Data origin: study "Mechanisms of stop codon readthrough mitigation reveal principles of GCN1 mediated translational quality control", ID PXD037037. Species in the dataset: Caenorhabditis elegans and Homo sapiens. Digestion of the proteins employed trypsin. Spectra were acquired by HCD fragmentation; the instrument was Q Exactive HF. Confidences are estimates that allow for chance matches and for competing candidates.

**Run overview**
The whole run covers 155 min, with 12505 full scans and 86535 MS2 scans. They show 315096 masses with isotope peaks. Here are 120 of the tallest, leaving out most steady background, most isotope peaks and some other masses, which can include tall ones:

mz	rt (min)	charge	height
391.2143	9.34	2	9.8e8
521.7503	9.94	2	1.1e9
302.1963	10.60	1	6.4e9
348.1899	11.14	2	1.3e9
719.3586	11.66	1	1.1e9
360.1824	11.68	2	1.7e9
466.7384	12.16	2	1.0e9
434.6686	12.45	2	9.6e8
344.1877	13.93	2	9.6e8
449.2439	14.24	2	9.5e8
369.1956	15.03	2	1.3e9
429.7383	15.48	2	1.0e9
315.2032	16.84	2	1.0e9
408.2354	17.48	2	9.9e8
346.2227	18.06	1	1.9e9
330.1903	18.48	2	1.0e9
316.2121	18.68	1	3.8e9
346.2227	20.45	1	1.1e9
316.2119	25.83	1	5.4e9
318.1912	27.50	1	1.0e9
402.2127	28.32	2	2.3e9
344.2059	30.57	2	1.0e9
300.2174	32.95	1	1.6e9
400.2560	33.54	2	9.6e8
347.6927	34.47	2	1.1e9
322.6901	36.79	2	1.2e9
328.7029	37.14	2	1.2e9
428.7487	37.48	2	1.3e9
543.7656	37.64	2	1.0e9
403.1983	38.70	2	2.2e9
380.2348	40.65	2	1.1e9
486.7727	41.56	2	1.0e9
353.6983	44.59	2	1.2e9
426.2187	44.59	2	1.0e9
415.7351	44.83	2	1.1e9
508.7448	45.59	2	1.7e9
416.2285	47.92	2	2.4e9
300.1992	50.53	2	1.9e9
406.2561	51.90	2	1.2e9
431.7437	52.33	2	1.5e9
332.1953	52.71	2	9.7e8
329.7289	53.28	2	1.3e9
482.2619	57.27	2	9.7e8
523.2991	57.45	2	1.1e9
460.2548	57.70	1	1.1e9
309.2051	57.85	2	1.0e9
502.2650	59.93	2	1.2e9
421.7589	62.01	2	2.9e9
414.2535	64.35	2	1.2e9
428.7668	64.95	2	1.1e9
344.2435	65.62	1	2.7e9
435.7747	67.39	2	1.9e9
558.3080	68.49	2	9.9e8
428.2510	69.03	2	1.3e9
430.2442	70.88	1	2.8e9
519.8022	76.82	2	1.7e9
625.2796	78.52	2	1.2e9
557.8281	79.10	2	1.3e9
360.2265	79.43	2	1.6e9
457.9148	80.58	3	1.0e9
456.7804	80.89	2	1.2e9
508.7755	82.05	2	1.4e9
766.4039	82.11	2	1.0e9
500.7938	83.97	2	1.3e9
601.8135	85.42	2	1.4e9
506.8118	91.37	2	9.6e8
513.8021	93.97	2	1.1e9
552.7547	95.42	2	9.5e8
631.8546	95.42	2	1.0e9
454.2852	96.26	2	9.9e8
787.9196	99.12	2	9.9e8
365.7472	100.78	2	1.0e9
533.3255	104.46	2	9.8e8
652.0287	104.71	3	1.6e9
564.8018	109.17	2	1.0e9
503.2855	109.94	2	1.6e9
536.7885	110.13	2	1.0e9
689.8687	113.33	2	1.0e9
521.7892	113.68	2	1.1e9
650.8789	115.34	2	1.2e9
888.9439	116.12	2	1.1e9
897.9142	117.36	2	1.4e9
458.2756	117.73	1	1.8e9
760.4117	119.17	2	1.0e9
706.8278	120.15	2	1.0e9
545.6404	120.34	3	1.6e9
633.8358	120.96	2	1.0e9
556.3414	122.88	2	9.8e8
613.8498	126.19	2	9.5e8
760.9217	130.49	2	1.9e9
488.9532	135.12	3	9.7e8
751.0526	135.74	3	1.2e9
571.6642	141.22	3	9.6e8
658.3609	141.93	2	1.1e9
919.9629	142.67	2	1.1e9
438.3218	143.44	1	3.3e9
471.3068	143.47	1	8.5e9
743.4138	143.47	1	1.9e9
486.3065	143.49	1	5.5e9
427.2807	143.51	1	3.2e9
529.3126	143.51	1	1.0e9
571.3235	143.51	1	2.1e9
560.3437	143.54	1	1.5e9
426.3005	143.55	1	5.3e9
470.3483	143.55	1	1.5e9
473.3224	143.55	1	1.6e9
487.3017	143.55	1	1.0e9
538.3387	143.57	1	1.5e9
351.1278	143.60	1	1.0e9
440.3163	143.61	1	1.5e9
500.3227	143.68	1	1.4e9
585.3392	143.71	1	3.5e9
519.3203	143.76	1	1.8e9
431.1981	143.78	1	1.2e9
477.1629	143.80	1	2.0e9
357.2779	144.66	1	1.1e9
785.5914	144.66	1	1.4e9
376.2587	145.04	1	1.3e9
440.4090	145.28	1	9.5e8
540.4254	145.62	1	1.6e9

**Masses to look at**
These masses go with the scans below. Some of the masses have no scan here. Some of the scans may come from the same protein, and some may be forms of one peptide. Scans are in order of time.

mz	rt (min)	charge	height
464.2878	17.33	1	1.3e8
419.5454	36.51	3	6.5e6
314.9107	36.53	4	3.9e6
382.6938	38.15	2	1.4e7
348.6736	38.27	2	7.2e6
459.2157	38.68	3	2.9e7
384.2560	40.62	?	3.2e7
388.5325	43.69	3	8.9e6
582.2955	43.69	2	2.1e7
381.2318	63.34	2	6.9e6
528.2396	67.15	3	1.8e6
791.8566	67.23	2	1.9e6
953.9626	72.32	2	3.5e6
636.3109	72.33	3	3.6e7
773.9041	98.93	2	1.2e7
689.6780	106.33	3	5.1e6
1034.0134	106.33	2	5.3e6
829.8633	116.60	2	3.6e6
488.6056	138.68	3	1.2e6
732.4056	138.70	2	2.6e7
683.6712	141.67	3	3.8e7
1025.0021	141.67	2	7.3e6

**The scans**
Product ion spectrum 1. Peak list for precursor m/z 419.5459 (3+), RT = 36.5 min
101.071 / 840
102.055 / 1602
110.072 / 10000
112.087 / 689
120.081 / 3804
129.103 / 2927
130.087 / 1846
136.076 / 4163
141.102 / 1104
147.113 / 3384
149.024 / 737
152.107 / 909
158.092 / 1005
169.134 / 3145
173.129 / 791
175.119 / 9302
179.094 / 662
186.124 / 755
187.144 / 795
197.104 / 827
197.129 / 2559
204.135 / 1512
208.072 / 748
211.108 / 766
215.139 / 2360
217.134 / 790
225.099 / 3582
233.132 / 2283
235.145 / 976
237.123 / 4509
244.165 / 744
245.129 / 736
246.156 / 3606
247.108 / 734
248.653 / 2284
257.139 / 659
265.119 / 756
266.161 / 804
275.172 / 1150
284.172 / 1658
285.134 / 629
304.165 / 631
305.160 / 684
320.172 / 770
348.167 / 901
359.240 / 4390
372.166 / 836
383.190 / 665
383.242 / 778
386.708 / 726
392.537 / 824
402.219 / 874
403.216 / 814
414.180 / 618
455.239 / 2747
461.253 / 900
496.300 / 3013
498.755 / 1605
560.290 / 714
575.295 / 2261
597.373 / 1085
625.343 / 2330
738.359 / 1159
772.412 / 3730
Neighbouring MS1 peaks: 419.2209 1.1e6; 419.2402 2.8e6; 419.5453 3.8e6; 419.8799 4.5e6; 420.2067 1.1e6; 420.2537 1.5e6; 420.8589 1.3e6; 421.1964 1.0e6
Peak labels: 102.055 (immonium E), 110.072 (immonium H), 112.087 (immonium R-NH3), 120.081 (immonium F), 158.092 (y1-NH3), 175.119 (y1), 197.104 (internal SH-CO), 197.129 (b2-CH4SO), 225.099 (internal SH), 233.132 (a2), 246.156 (y2), 248.653 (y4(2+)), 257.139 (internal HF-CO), 285.134 (internal HF), 359.240 (y3), 372.166 (b6-H2O(2+)), 386.708 (y6(2+)), 414.180 (internal HFE), 455.239 (y7(2+)), 496.300 (y4), 498.755 (y8(2+)), 625.343 (y5), 772.412 (y6)
Possible sequences: {"M(ox)LSHFEHIAR": "99%"}
From: Probable acyl-coenzyme A oxidase acox-1.5 (acox-1.5, P34355)
Looks chimeric with: TYNWGAK (2+), giving 147.113 (y1), 265.119 (b2), 275.172 (y3), 461.253 (y4), 575.295 (y5), 738.359 (y6)

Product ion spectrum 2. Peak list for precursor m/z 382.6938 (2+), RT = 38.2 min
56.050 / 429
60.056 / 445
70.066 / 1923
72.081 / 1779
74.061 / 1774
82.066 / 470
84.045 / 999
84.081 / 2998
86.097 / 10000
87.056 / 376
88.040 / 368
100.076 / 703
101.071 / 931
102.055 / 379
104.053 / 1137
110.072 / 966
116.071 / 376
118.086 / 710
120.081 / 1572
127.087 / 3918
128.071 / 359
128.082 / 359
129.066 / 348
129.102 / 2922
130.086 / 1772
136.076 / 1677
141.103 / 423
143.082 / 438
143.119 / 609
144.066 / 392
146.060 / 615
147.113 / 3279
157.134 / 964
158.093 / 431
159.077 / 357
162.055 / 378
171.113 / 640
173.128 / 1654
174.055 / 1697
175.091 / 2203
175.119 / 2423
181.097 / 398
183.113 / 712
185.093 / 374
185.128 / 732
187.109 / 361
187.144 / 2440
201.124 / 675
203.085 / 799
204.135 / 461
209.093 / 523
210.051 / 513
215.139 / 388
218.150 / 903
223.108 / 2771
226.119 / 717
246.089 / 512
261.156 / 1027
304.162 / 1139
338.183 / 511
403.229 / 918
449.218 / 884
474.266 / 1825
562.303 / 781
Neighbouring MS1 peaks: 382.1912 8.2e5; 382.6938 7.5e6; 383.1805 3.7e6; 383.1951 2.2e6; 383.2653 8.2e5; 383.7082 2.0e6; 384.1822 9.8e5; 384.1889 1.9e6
Peak labels: 84.081 (immonium K-NH3), 86.097 (immonium L/I), 87.056 (immonium N), 104.053 (immonium M), 129.102 (y1-H2O), 130.086 (y1-NH3), 147.113 (y1), 175.091 (a2), 203.085 (b2), 261.156 (y2), 449.218 (y4), 562.303 (y5)
Possible sequences: {"AMLGMNK": "60%", "something unlisted": "40%"}
From: Probable 3-ketoacyl-CoA thiolase (hadb-1, P34255), if the peptide is right

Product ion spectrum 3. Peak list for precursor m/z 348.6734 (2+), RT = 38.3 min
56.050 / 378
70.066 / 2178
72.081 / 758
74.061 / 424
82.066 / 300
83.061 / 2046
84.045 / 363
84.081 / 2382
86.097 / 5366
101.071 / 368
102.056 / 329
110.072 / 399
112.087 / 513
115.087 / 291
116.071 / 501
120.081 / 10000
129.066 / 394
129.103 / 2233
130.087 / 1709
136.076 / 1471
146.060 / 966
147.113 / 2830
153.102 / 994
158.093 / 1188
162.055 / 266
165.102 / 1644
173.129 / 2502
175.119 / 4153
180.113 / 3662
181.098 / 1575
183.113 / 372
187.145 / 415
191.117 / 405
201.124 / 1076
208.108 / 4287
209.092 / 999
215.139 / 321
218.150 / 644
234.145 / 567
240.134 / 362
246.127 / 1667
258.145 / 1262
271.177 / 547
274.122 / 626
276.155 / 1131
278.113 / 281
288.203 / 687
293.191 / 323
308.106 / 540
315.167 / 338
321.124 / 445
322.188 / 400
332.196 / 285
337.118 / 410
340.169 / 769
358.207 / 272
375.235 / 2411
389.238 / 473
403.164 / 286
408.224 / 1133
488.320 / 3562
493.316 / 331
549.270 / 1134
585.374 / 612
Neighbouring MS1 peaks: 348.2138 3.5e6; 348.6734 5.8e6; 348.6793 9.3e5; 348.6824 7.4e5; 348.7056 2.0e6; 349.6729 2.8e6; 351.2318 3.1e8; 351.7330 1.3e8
Peak labels: -
Possible sequences: not identified

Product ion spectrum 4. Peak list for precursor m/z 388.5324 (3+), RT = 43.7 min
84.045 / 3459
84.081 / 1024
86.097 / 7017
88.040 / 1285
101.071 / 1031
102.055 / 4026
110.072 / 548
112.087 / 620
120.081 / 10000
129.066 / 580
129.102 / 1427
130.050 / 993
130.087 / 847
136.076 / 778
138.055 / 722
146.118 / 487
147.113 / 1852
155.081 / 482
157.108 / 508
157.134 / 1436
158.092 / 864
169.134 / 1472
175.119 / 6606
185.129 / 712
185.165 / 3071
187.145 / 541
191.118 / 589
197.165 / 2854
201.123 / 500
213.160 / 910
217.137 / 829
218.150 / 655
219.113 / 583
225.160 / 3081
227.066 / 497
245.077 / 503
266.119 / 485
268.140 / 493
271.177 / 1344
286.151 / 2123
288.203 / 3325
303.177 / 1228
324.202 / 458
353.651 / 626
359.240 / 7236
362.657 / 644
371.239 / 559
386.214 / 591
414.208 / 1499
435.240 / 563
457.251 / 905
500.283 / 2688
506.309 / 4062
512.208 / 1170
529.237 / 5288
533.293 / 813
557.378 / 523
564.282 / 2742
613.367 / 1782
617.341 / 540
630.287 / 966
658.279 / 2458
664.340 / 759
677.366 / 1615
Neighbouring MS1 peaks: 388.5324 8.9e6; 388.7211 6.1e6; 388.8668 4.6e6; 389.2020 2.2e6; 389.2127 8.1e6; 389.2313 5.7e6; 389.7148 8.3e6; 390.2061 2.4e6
Peak labels: 84.045 (immonium E-H2O), 86.097 (immonium L/I), 88.040 (immonium D), 101.071 (immonium Q), 102.055 (immonium E), 112.087 (immonium R-NH3), 120.081 (immonium F), 157.108 (y1-H2O), 157.134 (internal AI-CO), 158.092 (y1-NH3), 175.119 (y1), 185.129 (internal AI), 191.118 (internal FA-CO), 219.113 (internal FA), 227.066 (internal DE-H2O), 245.077 (internal DE), 268.140 (b2-H2O), 271.177 (y2-NH3), 286.151 (b2), 288.203 (y2), 359.240 (y3), 386.214 (a3), 414.208 (b3), 506.309 (y4), 512.208 (b4-NH3), 529.237 (b4), 617.341 (y5-H2O), 630.287 (a5), 658.279 (b5)
Possible sequences: {"REQDEFAIR": "99%"}
From: Probable 3-ketoacyl-CoA thiolase (hadb-1, P34255)

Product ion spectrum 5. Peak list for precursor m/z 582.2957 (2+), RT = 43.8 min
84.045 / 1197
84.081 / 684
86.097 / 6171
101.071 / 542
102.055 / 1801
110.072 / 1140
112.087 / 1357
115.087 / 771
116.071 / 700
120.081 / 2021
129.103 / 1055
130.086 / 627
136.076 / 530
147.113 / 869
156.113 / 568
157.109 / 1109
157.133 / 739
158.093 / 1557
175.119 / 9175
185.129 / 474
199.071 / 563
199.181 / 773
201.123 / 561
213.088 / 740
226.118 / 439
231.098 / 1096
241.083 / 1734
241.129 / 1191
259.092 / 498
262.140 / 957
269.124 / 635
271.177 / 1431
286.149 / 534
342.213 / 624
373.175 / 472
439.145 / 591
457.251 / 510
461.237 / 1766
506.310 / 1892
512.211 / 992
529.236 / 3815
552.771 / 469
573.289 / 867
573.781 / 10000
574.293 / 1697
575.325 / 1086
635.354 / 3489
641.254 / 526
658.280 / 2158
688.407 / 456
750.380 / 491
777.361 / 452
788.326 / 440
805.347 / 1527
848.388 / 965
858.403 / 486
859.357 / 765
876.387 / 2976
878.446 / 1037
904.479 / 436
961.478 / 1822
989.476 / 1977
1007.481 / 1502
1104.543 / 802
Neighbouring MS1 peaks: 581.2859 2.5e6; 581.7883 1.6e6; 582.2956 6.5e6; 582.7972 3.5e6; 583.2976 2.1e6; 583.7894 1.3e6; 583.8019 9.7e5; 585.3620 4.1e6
Same neutral mass as scan 4, in a different charge state and at about the same time. Shared peaks include scan 4's b2, b4, b5, y1 and y4.
Peak labels: 84.045 (immonium E-H2O), 86.097 (immonium L/I), 101.071 (immonium Q), 102.055 (immonium E), 112.087 (immonium R-NH3), 120.081 (immonium F), 157.109 (y1-H2O), 157.133 (internal AI-CO), 158.093 (y1-NH3), 175.119 (y1), 185.129 (internal AI), 269.124 (b2-NH3), 271.177 (y2-NH3), 286.149 (b2), 342.213 (y3-NH3), 461.237 (internal EFAI), 506.310 (y4), 512.211 (b4-NH3), 529.236 (b4), 573.289 (precursor-H2O(2+)), 573.781 (precursor-NH3(2+)), 635.354 (y5), 641.254 (b5-NH3), 658.280 (b5), 750.380 (y6), 788.326 (b6-NH3), 805.347 (b6), 848.388 (a7), 859.357 (b7-NH3), 876.387 (b7), 878.446 (y7), 961.478 (a8), 989.476 (b8), 1007.481 (y8)
Possible sequences: {"REQDEFAIR": "99%"}
From: Probable 3-ketoacyl-CoA thiolase (hadb-1, P34255)

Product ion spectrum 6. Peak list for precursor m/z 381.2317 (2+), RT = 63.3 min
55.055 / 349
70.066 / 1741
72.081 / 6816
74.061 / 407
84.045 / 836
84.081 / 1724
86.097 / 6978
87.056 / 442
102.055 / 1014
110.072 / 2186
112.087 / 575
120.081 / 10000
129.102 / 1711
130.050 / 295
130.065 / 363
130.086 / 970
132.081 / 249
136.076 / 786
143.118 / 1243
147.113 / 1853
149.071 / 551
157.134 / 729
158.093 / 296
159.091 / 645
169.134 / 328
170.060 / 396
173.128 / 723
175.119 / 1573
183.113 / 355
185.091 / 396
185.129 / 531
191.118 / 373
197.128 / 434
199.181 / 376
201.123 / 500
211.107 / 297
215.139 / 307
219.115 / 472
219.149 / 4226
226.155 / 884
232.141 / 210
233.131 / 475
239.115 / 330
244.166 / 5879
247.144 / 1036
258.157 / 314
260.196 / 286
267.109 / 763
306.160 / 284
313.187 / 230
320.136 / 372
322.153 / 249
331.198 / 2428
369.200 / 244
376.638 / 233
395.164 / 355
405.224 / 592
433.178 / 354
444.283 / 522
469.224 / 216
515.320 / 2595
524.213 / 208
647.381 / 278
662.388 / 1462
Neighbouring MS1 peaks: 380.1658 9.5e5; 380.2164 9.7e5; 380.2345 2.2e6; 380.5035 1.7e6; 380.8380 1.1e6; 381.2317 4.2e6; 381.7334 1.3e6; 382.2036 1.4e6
Peak labels: 70.066 (immonium P), 72.081 (immonium V), 84.081 (immonium K-NH3), 86.097 (immonium L/I), 120.081 (immonium F), 129.102 (y1-H2O), 130.086 (y1-NH3), 147.113 (y1), 157.134 (internal AL-CO), 173.128 (internal LS-CO), 183.113 (internal LS-H2O), 185.091 (internal SP), 185.129 (internal AL), 191.118 (internal FA-CO), 201.123 (internal LS), 219.115 (internal FA), 219.149 (a2), 226.155 (y2-H2O), 244.166 (y2), 247.144 (b2), 313.187 (y3-H2O), 331.198 (y3), 444.283 (y4), 515.320 (y5), 662.388 (y6)
Possible sequences: {"VFALSPK": "99%"}
From: PAW domain-containing protein (CELE_Y50D4B.4, A0A0K3ASH9)

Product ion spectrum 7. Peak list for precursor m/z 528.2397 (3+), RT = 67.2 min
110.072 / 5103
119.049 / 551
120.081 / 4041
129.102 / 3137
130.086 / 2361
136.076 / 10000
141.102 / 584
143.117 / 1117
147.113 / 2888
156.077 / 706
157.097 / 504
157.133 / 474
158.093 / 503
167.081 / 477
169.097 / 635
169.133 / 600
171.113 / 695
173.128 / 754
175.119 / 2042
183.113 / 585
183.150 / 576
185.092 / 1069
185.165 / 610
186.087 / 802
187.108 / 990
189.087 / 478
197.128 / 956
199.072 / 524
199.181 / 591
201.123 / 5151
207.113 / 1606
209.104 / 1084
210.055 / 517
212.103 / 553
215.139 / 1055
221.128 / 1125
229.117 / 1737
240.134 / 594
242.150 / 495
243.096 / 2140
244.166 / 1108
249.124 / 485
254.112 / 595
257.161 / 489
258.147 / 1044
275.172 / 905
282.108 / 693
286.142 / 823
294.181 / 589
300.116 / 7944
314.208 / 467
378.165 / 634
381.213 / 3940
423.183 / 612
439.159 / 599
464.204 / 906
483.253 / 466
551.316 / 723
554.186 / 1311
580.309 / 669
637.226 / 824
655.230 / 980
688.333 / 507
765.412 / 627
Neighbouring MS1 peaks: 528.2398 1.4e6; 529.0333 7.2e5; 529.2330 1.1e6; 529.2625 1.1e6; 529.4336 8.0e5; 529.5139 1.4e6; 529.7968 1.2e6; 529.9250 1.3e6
Peak labels: 110.072 (immonium H), 129.102 (y1-H2O), 130.086 (y1-NH3), 136.076 (immonium Y), 147.113 (y1), 209.104 (b2), 257.161 (y2-H2O), 258.147 (y2-NH3), 275.172 (y2), 378.165 (internal YDV), 439.159 (b4), 551.316 (y4), 554.186 (b5), 637.226 (b6-H2O), 655.230 (b6), 765.412 (y6)
Possible sequences: {"HADDDTYDVYLQK": "99%"}
From: PAW domain-containing protein (CELE_Y50D4B.4, A0A0K3ASH9)

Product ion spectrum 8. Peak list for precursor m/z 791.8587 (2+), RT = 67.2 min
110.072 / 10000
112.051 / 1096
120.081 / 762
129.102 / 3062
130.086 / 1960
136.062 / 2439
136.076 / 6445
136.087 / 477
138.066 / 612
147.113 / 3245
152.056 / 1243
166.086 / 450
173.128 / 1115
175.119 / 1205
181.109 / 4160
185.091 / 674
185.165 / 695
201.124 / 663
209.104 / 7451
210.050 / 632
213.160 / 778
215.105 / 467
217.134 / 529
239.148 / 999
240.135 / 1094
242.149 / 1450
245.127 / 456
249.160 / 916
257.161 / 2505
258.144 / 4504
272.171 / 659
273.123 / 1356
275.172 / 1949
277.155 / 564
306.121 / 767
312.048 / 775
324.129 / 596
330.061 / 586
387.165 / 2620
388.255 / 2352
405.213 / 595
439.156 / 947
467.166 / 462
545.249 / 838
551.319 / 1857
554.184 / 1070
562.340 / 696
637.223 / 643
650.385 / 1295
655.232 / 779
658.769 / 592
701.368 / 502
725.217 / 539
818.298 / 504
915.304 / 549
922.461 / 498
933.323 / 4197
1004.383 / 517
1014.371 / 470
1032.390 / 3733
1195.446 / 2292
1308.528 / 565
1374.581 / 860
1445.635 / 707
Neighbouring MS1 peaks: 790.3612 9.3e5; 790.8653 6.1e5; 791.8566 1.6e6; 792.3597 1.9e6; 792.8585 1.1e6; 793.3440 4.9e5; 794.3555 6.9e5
The same neutral mass as scan 7, in a different charge state and at about the same time. Shared peaks include that scan's b2, b4, b5, b6, y1, y2 and y4.
Peak labels: 110.072 (immonium H), 129.102 (y1-H2O), 130.086 (y1-NH3), 136.076 (immonium Y), 147.113 (y1), 181.109 (a2), 209.104 (b2), 215.105 (internal DV), 242.149 (internal LQ), 249.160 (internal YL-CO), 257.161 (y2-H2O), 258.144 (y2-NH3), 275.172 (y2), 277.155 (internal YL), 306.121 (b3-H2O), 324.129 (b3), 388.255 (y3), 405.213 (internal YLQ), 439.156 (b4), 467.166 (b8(2+)), 551.319 (y4), 554.184 (b5), 637.223 (b6-H2O), 650.385 (y5), 655.232 (b6), 818.298 (b7), 915.304 (b8-H2O), 933.323 (b8), 1014.371 (b9-H2O), 1032.390 (b9), 1195.446 (b10), 1308.528 (b11), 1445.635 (y12)
Possible sequences: {"HADDDTYDVYLQK": "99%"}
From: PAW domain-containing protein (CELE_Y50D4B.4, A0A0K3ASH9)

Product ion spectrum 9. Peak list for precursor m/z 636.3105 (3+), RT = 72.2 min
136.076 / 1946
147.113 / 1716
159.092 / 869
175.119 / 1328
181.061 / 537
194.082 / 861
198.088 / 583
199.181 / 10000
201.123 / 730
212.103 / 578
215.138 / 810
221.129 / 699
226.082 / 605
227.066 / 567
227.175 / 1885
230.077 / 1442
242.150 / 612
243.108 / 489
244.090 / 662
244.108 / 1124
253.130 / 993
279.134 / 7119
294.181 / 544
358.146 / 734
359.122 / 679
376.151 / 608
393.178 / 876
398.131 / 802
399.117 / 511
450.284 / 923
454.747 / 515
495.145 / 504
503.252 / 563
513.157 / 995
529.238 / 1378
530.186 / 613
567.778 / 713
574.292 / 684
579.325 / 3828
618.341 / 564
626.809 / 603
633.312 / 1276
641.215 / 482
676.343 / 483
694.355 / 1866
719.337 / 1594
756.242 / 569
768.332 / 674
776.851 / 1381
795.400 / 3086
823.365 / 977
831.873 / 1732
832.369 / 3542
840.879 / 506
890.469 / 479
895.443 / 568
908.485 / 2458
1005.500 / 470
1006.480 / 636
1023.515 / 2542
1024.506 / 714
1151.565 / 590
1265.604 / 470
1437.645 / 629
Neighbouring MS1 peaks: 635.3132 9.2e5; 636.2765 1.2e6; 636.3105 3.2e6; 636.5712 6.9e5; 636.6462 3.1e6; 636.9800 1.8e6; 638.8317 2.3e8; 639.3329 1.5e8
Peak labels: 147.113 (y1), 199.181 (a2), 215.138 (internal LT), 227.175 (b2), 230.077 (internal DN), 242.150 (internal IQ), 243.108 (internal NQ), 294.181 (y2), 450.284 (y3), 454.747 (y7(2+)), 503.252 (y8-H2O(2+)), 567.778 (y9-NH3(2+)), 579.325 (y4), 633.312 (y10(2+)), 676.343 (y5-H2O), 694.355 (y5), 719.337 (y12(2+)), 768.332 (y13-NH3(2+)), 776.851 (y13(2+)), 795.400 (y6), 831.873 (y14-H2O(2+)), 832.369 (y14-NH3(2+)), 840.879 (y14(2+)), 890.469 (y7-H2O), 908.485 (y7), 1005.500 (y8-H2O), 1006.480 (y8-NH3), 1023.515 (y8), 1151.565 (y9), 1265.604 (y10), 1437.645 (y12)
Possible sequences: {"LIQDGDNQDLTDERFK": "99%"}
From: Probable acyl-coenzyme A oxidase acox-1.5 (acox-1.5, P34355)

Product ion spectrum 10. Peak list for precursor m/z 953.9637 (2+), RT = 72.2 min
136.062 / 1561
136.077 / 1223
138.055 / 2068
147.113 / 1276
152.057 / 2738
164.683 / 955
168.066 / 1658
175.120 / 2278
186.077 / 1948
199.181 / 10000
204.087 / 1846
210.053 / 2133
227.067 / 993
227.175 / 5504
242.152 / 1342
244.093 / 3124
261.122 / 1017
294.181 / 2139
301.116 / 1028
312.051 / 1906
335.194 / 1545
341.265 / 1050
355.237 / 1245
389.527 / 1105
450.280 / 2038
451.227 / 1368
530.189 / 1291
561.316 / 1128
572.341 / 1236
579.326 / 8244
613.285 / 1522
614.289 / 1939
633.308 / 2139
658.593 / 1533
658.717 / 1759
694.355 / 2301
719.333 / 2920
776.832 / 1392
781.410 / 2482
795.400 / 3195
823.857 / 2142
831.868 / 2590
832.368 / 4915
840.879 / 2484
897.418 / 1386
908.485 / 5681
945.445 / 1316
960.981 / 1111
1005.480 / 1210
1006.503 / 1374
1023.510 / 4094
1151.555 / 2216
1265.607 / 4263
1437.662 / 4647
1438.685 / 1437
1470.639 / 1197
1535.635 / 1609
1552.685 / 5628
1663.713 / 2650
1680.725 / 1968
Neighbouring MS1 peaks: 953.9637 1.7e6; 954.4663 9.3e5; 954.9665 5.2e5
The same neutral mass as scan 9, in a different charge state and at about the same time. The peaks in common include scan 9's y7, y8, y9, y10, y10(2+), y12, y12(2+) and y14(2+).
Peak labels: 147.113 (y1), 199.181 (a2), 227.175 (b2), 242.152 (internal IQ), 244.093 (internal QD), 294.181 (y2), 301.116 (internal QDG), 355.237 (b3), 450.280 (y3), 561.316 (y4-H2O), 579.326 (y4), 633.308 (y10(2+)), 694.355 (y5), 719.333 (y12(2+)), 795.400 (y6), 831.868 (y14-H2O(2+)), 832.368 (y14-NH3(2+)), 840.879 (y14(2+)), 897.418 (y15(2+)), 908.485 (y7), 945.445 (precursor-NH3(2+)), 1023.510 (y8), 1151.555 (y9), 1265.607 (y10), 1437.662 (y12), 1552.685 (y13), 1663.713 (y14-NH3), 1680.725 (y14)
Possible sequences: {"LIQDGDNQDLTDERFK": "99%"}
From: Probable acyl-coenzyme A oxidase acox-1.5 (acox-1.5, P34355)

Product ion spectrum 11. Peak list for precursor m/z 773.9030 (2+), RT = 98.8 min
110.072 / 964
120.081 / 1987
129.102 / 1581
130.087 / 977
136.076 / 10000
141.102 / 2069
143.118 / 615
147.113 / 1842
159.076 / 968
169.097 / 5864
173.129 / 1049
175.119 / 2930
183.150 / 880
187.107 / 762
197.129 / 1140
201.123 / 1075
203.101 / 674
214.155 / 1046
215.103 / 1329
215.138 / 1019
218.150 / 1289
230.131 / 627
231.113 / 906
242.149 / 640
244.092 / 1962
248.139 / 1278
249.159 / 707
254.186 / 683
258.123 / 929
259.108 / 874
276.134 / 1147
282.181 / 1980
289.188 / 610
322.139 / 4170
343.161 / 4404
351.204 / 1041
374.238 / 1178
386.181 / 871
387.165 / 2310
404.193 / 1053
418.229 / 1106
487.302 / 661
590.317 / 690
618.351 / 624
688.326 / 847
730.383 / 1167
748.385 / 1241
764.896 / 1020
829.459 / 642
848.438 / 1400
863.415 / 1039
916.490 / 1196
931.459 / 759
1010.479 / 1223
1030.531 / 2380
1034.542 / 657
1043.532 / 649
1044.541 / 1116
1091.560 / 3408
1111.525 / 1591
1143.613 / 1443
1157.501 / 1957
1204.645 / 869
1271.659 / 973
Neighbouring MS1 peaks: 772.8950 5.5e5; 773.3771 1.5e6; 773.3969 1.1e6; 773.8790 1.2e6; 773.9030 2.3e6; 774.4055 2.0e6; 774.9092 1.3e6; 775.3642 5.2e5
Peak labels: 120.081 (immonium F), 175.119 (y1), 248.139 (a2), 258.123 (b2-H2O), 259.108 (b2-NH3), 276.134 (b2), 343.161 (internal VNE), 386.181 (b3-H2O), 387.165 (b3-NH3), 404.193 (b3), 487.302 (y4), 730.383 (y6), 764.896 (precursor-H2O(2+)), 829.459 (y7), 916.490 (y8), 931.459 (b8), 1030.531 (y9), 1143.613 (y10), 1271.659 (y11)
Possible sequences: {"QFQINSVNEIAQR": "99%"}
From: Arginase (argn-1, A0A1X7RC97)

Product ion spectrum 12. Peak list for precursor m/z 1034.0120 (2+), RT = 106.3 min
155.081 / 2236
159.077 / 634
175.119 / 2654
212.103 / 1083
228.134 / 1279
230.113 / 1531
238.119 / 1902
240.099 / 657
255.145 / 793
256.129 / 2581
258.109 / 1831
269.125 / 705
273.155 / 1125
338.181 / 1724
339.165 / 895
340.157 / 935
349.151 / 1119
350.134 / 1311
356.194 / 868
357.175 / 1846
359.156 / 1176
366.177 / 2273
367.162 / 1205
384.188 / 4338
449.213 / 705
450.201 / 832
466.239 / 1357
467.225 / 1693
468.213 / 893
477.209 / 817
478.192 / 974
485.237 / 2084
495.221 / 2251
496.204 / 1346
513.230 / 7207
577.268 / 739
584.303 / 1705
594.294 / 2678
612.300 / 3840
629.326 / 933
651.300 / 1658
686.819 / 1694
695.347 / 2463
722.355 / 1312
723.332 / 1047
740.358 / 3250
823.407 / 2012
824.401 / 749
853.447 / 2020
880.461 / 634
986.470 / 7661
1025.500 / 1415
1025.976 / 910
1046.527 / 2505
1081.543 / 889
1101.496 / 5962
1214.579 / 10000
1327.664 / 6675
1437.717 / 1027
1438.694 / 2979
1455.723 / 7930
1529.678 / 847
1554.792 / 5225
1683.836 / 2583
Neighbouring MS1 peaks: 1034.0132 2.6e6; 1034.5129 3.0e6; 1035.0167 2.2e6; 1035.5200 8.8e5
Peak labels: 155.081 (b2), 159.077 (internal GT), 175.119 (y1), 212.103 (internal TQ-H2O), 228.134 (a3), 230.113 (internal TQ), 238.119 (b3-H2O), 240.099 (internal QE-H2O), 256.129 (b3), 258.109 (internal QE), 338.181 (y2), 339.165 (internal QEV-H2O), 356.194 (a4), 357.175 (internal QEV), 359.156 (internal TQE), 366.177 (b4-H2O), 367.162 (b4-NH3), 384.188 (b4), 449.213 (y3-NH3), 466.239 (y3), 485.237 (a5), 495.221 (b5-H2O), 496.204 (b5-NH3), 513.230 (b5), 577.268 (y4-NH3), 584.303 (a6), 594.294 (y4), 612.300 (b6), 695.347 (y5), 723.332 (b7-NH3), 740.358 (b7), 823.407 (y6), 853.447 (b8), 986.470 (y7), 1025.500 (precursor-NH3(2+)), 1081.543 (b10), 1101.496 (y8), 1214.579 (y9), 1327.664 (y10), 1437.717 (y11-H2O), 1438.694 (y11-NH3), 1455.723 (y11), 1554.792 (y12), 1683.836 (y13)
Possible sequences: {"PGTQEVQILDYQTQQYR": "99%"}
From: Probable acyl-coenzyme A oxidase acox-1.5 (acox-1.5, P34355)

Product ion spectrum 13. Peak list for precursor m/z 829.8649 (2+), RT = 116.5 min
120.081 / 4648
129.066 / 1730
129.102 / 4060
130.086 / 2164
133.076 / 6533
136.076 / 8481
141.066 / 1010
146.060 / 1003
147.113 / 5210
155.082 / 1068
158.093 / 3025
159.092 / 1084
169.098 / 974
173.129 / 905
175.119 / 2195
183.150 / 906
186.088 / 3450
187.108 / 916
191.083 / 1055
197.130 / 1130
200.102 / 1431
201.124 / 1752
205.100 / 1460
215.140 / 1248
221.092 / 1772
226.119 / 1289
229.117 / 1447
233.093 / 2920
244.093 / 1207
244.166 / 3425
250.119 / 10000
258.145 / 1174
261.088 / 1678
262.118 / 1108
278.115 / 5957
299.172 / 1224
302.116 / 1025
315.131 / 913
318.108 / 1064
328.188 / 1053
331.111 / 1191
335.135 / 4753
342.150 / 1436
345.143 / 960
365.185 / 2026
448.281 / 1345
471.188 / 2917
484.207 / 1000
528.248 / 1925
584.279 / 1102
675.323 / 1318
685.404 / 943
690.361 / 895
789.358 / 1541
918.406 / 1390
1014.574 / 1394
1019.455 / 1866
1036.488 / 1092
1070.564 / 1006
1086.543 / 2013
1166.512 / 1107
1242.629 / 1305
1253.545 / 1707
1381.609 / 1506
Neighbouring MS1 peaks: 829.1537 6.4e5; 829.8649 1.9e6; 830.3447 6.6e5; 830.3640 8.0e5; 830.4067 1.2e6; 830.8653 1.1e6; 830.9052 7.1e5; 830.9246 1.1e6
Peak labels: 120.081 (immonium F), 129.066 (internal GA), 129.102 (y1-H2O), 130.086 (y1-NH3), 136.076 (immonium Y), 147.113 (y1), 221.092 (internal YG), 244.093 (internal EN), 250.119 (a2), 261.088 (b2-NH3), 262.118 (internal NF), 278.115 (b2), 318.108 (b3-NH3), 335.135 (b3), 345.143 (internal TEN), 365.185 (y3), 528.248 (y4), 675.323 (y5), 789.358 (y6), 918.406 (y7), 1019.455 (y8), 1166.512 (y9), 1253.545 (y10), 1381.609 (y12)
Possible sequences: {"NYGASFTENFYSMK": "99%"}
From: Peroxisome assembly protein 12 (prx-12, Q19189)

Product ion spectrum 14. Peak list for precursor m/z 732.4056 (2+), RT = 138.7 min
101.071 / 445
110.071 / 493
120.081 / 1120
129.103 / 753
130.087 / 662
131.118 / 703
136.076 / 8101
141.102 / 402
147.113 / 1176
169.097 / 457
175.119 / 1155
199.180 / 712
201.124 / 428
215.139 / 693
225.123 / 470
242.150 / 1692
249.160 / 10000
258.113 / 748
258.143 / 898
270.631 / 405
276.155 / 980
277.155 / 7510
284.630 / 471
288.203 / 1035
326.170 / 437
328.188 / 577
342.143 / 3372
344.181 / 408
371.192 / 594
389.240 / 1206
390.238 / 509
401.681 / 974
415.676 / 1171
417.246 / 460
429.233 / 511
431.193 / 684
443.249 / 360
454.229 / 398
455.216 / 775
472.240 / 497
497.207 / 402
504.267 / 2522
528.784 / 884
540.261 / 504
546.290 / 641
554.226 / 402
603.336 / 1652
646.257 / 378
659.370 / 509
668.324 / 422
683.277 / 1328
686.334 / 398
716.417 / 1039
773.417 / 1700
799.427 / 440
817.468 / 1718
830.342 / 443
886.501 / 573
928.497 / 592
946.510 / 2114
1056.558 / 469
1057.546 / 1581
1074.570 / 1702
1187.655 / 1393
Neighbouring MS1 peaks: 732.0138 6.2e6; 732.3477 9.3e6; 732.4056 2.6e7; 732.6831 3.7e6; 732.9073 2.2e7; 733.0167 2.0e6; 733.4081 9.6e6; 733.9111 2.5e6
Peak labels: 101.071 (immonium Q), 129.103 (y1-H2O), 130.087 (y1-NH3), 136.076 (immonium Y), 147.113 (y1), 215.139 (internal TL), 242.150 (internal IQ), 249.160 (a2), 258.143 (y2-H2O), 276.155 (y2), 277.155 (b2), 326.170 (internal ETL-H2O), 328.188 (internal LVD), 344.181 (internal ETL), 371.192 (internal IQE), 389.240 (y3), 390.238 (b3), 429.233 (internal TLVD), 443.249 (internal ETLV), 472.240 (internal IQET), 504.267 (y4), 528.784 (y9-H2O(2+)), 603.336 (y5), 716.417 (y6), 817.468 (y7), 928.497 (y8-H2O), 946.510 (y8), 1056.558 (y9-H2O), 1074.570 (y9), 1187.655 (y10)
Possible sequences: {"YLIQETLVDIEK": "99%"}
From: BTB domain-containing protein (CELE_F46G10.1, Q20476)

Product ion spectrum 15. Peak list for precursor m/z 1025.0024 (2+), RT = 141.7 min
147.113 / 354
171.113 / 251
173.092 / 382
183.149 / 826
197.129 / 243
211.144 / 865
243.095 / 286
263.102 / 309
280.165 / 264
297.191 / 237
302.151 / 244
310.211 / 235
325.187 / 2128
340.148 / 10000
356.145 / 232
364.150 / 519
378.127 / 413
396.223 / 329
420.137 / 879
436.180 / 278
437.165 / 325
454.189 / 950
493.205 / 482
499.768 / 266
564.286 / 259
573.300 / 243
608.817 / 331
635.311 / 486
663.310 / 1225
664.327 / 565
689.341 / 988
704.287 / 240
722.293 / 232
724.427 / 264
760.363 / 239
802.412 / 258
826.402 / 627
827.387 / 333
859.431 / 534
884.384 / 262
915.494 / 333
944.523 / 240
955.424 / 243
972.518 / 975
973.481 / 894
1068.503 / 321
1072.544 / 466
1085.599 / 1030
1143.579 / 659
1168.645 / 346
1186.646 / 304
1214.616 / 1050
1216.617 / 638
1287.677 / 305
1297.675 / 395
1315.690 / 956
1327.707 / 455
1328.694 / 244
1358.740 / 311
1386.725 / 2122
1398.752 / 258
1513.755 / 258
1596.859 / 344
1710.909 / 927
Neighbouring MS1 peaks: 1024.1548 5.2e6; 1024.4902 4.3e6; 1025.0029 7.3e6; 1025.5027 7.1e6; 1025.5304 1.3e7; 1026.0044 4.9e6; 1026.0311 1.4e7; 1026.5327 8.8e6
Peak labels: 147.113 (y1), 173.092 (b2), 302.151 (b3-H2O), 689.341 (y7), 704.287 (b7-H2O), 722.293 (b7), 826.402 (y8), 973.481 (y9), 1072.544 (y10), 1143.579 (y11), 1214.616 (y12), 1327.707 (y13), 1398.752 (y14), 1513.755 (y15)
Possible sequences: {"ATFDTDALAAVFHGGEDALK": "99%"}
From: Probable acyl-coenzyme A oxidase acox-1.5 (acox-1.5, P34355)

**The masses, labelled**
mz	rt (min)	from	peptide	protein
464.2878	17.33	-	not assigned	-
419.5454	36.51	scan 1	M(ox)LSHFEHIAR	acox-1.5
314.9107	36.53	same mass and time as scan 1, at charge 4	M(ox)LSHFEHIAR	acox-1.5
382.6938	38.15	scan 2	AMLGMNK (uncertain)	hadb-1, if the peptide is right
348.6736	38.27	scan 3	not assigned	-
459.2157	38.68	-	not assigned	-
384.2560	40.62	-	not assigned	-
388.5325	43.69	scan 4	REQDEFAIR	hadb-1
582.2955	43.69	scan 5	REQDEFAIR	hadb-1
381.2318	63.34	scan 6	VFALSPK	PAW domain-containing protein (A0A0K3ASH9)
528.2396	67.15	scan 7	HADDDTYDVYLQK	PAW domain-containing protein (A0A0K3ASH9)
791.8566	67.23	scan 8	HADDDTYDVYLQK	PAW domain-containing protein (A0A0K3ASH9)
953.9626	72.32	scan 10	LIQDGDNQDLTDERFK	acox-1.5
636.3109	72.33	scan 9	LIQDGDNQDLTDERFK	acox-1.5
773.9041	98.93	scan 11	QFQINSVNEIAQR	argn-1
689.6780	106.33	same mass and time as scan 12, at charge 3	PGTQEVQILDYQTQQYR	acox-1.5
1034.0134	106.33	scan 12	PGTQEVQILDYQTQQYR	acox-1.5
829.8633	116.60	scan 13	NYGASFTENFYSMK	prx-12
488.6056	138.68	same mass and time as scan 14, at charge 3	YLIQETLVDIEK	BTB domain-containing protein (Q20476)
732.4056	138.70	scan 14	YLIQETLVDIEK	BTB domain-containing protein (Q20476)
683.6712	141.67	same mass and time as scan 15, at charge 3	ATFDTDALAAVFHGGEDALK	acox-1.5
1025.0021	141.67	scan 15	ATFDTDALAAVFHGGEDALK	acox-1.5

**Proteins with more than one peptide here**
- Scans 1, 9, 10, 12 and 15: 4 peptides of Probable acyl-coenzyme A oxidase acox-1.5 (acox-1.5, P34355). These scans cover residues 6-41, 326-342 and 482-491 of its 659 residues.
- Scans 6, 7 and 8: 2 peptides of PAW domain-containing protein (CELE_Y50D4B.4, A0A0K3ASH9). These scans cover residues 260-266 and 487-499 of its 791 residues.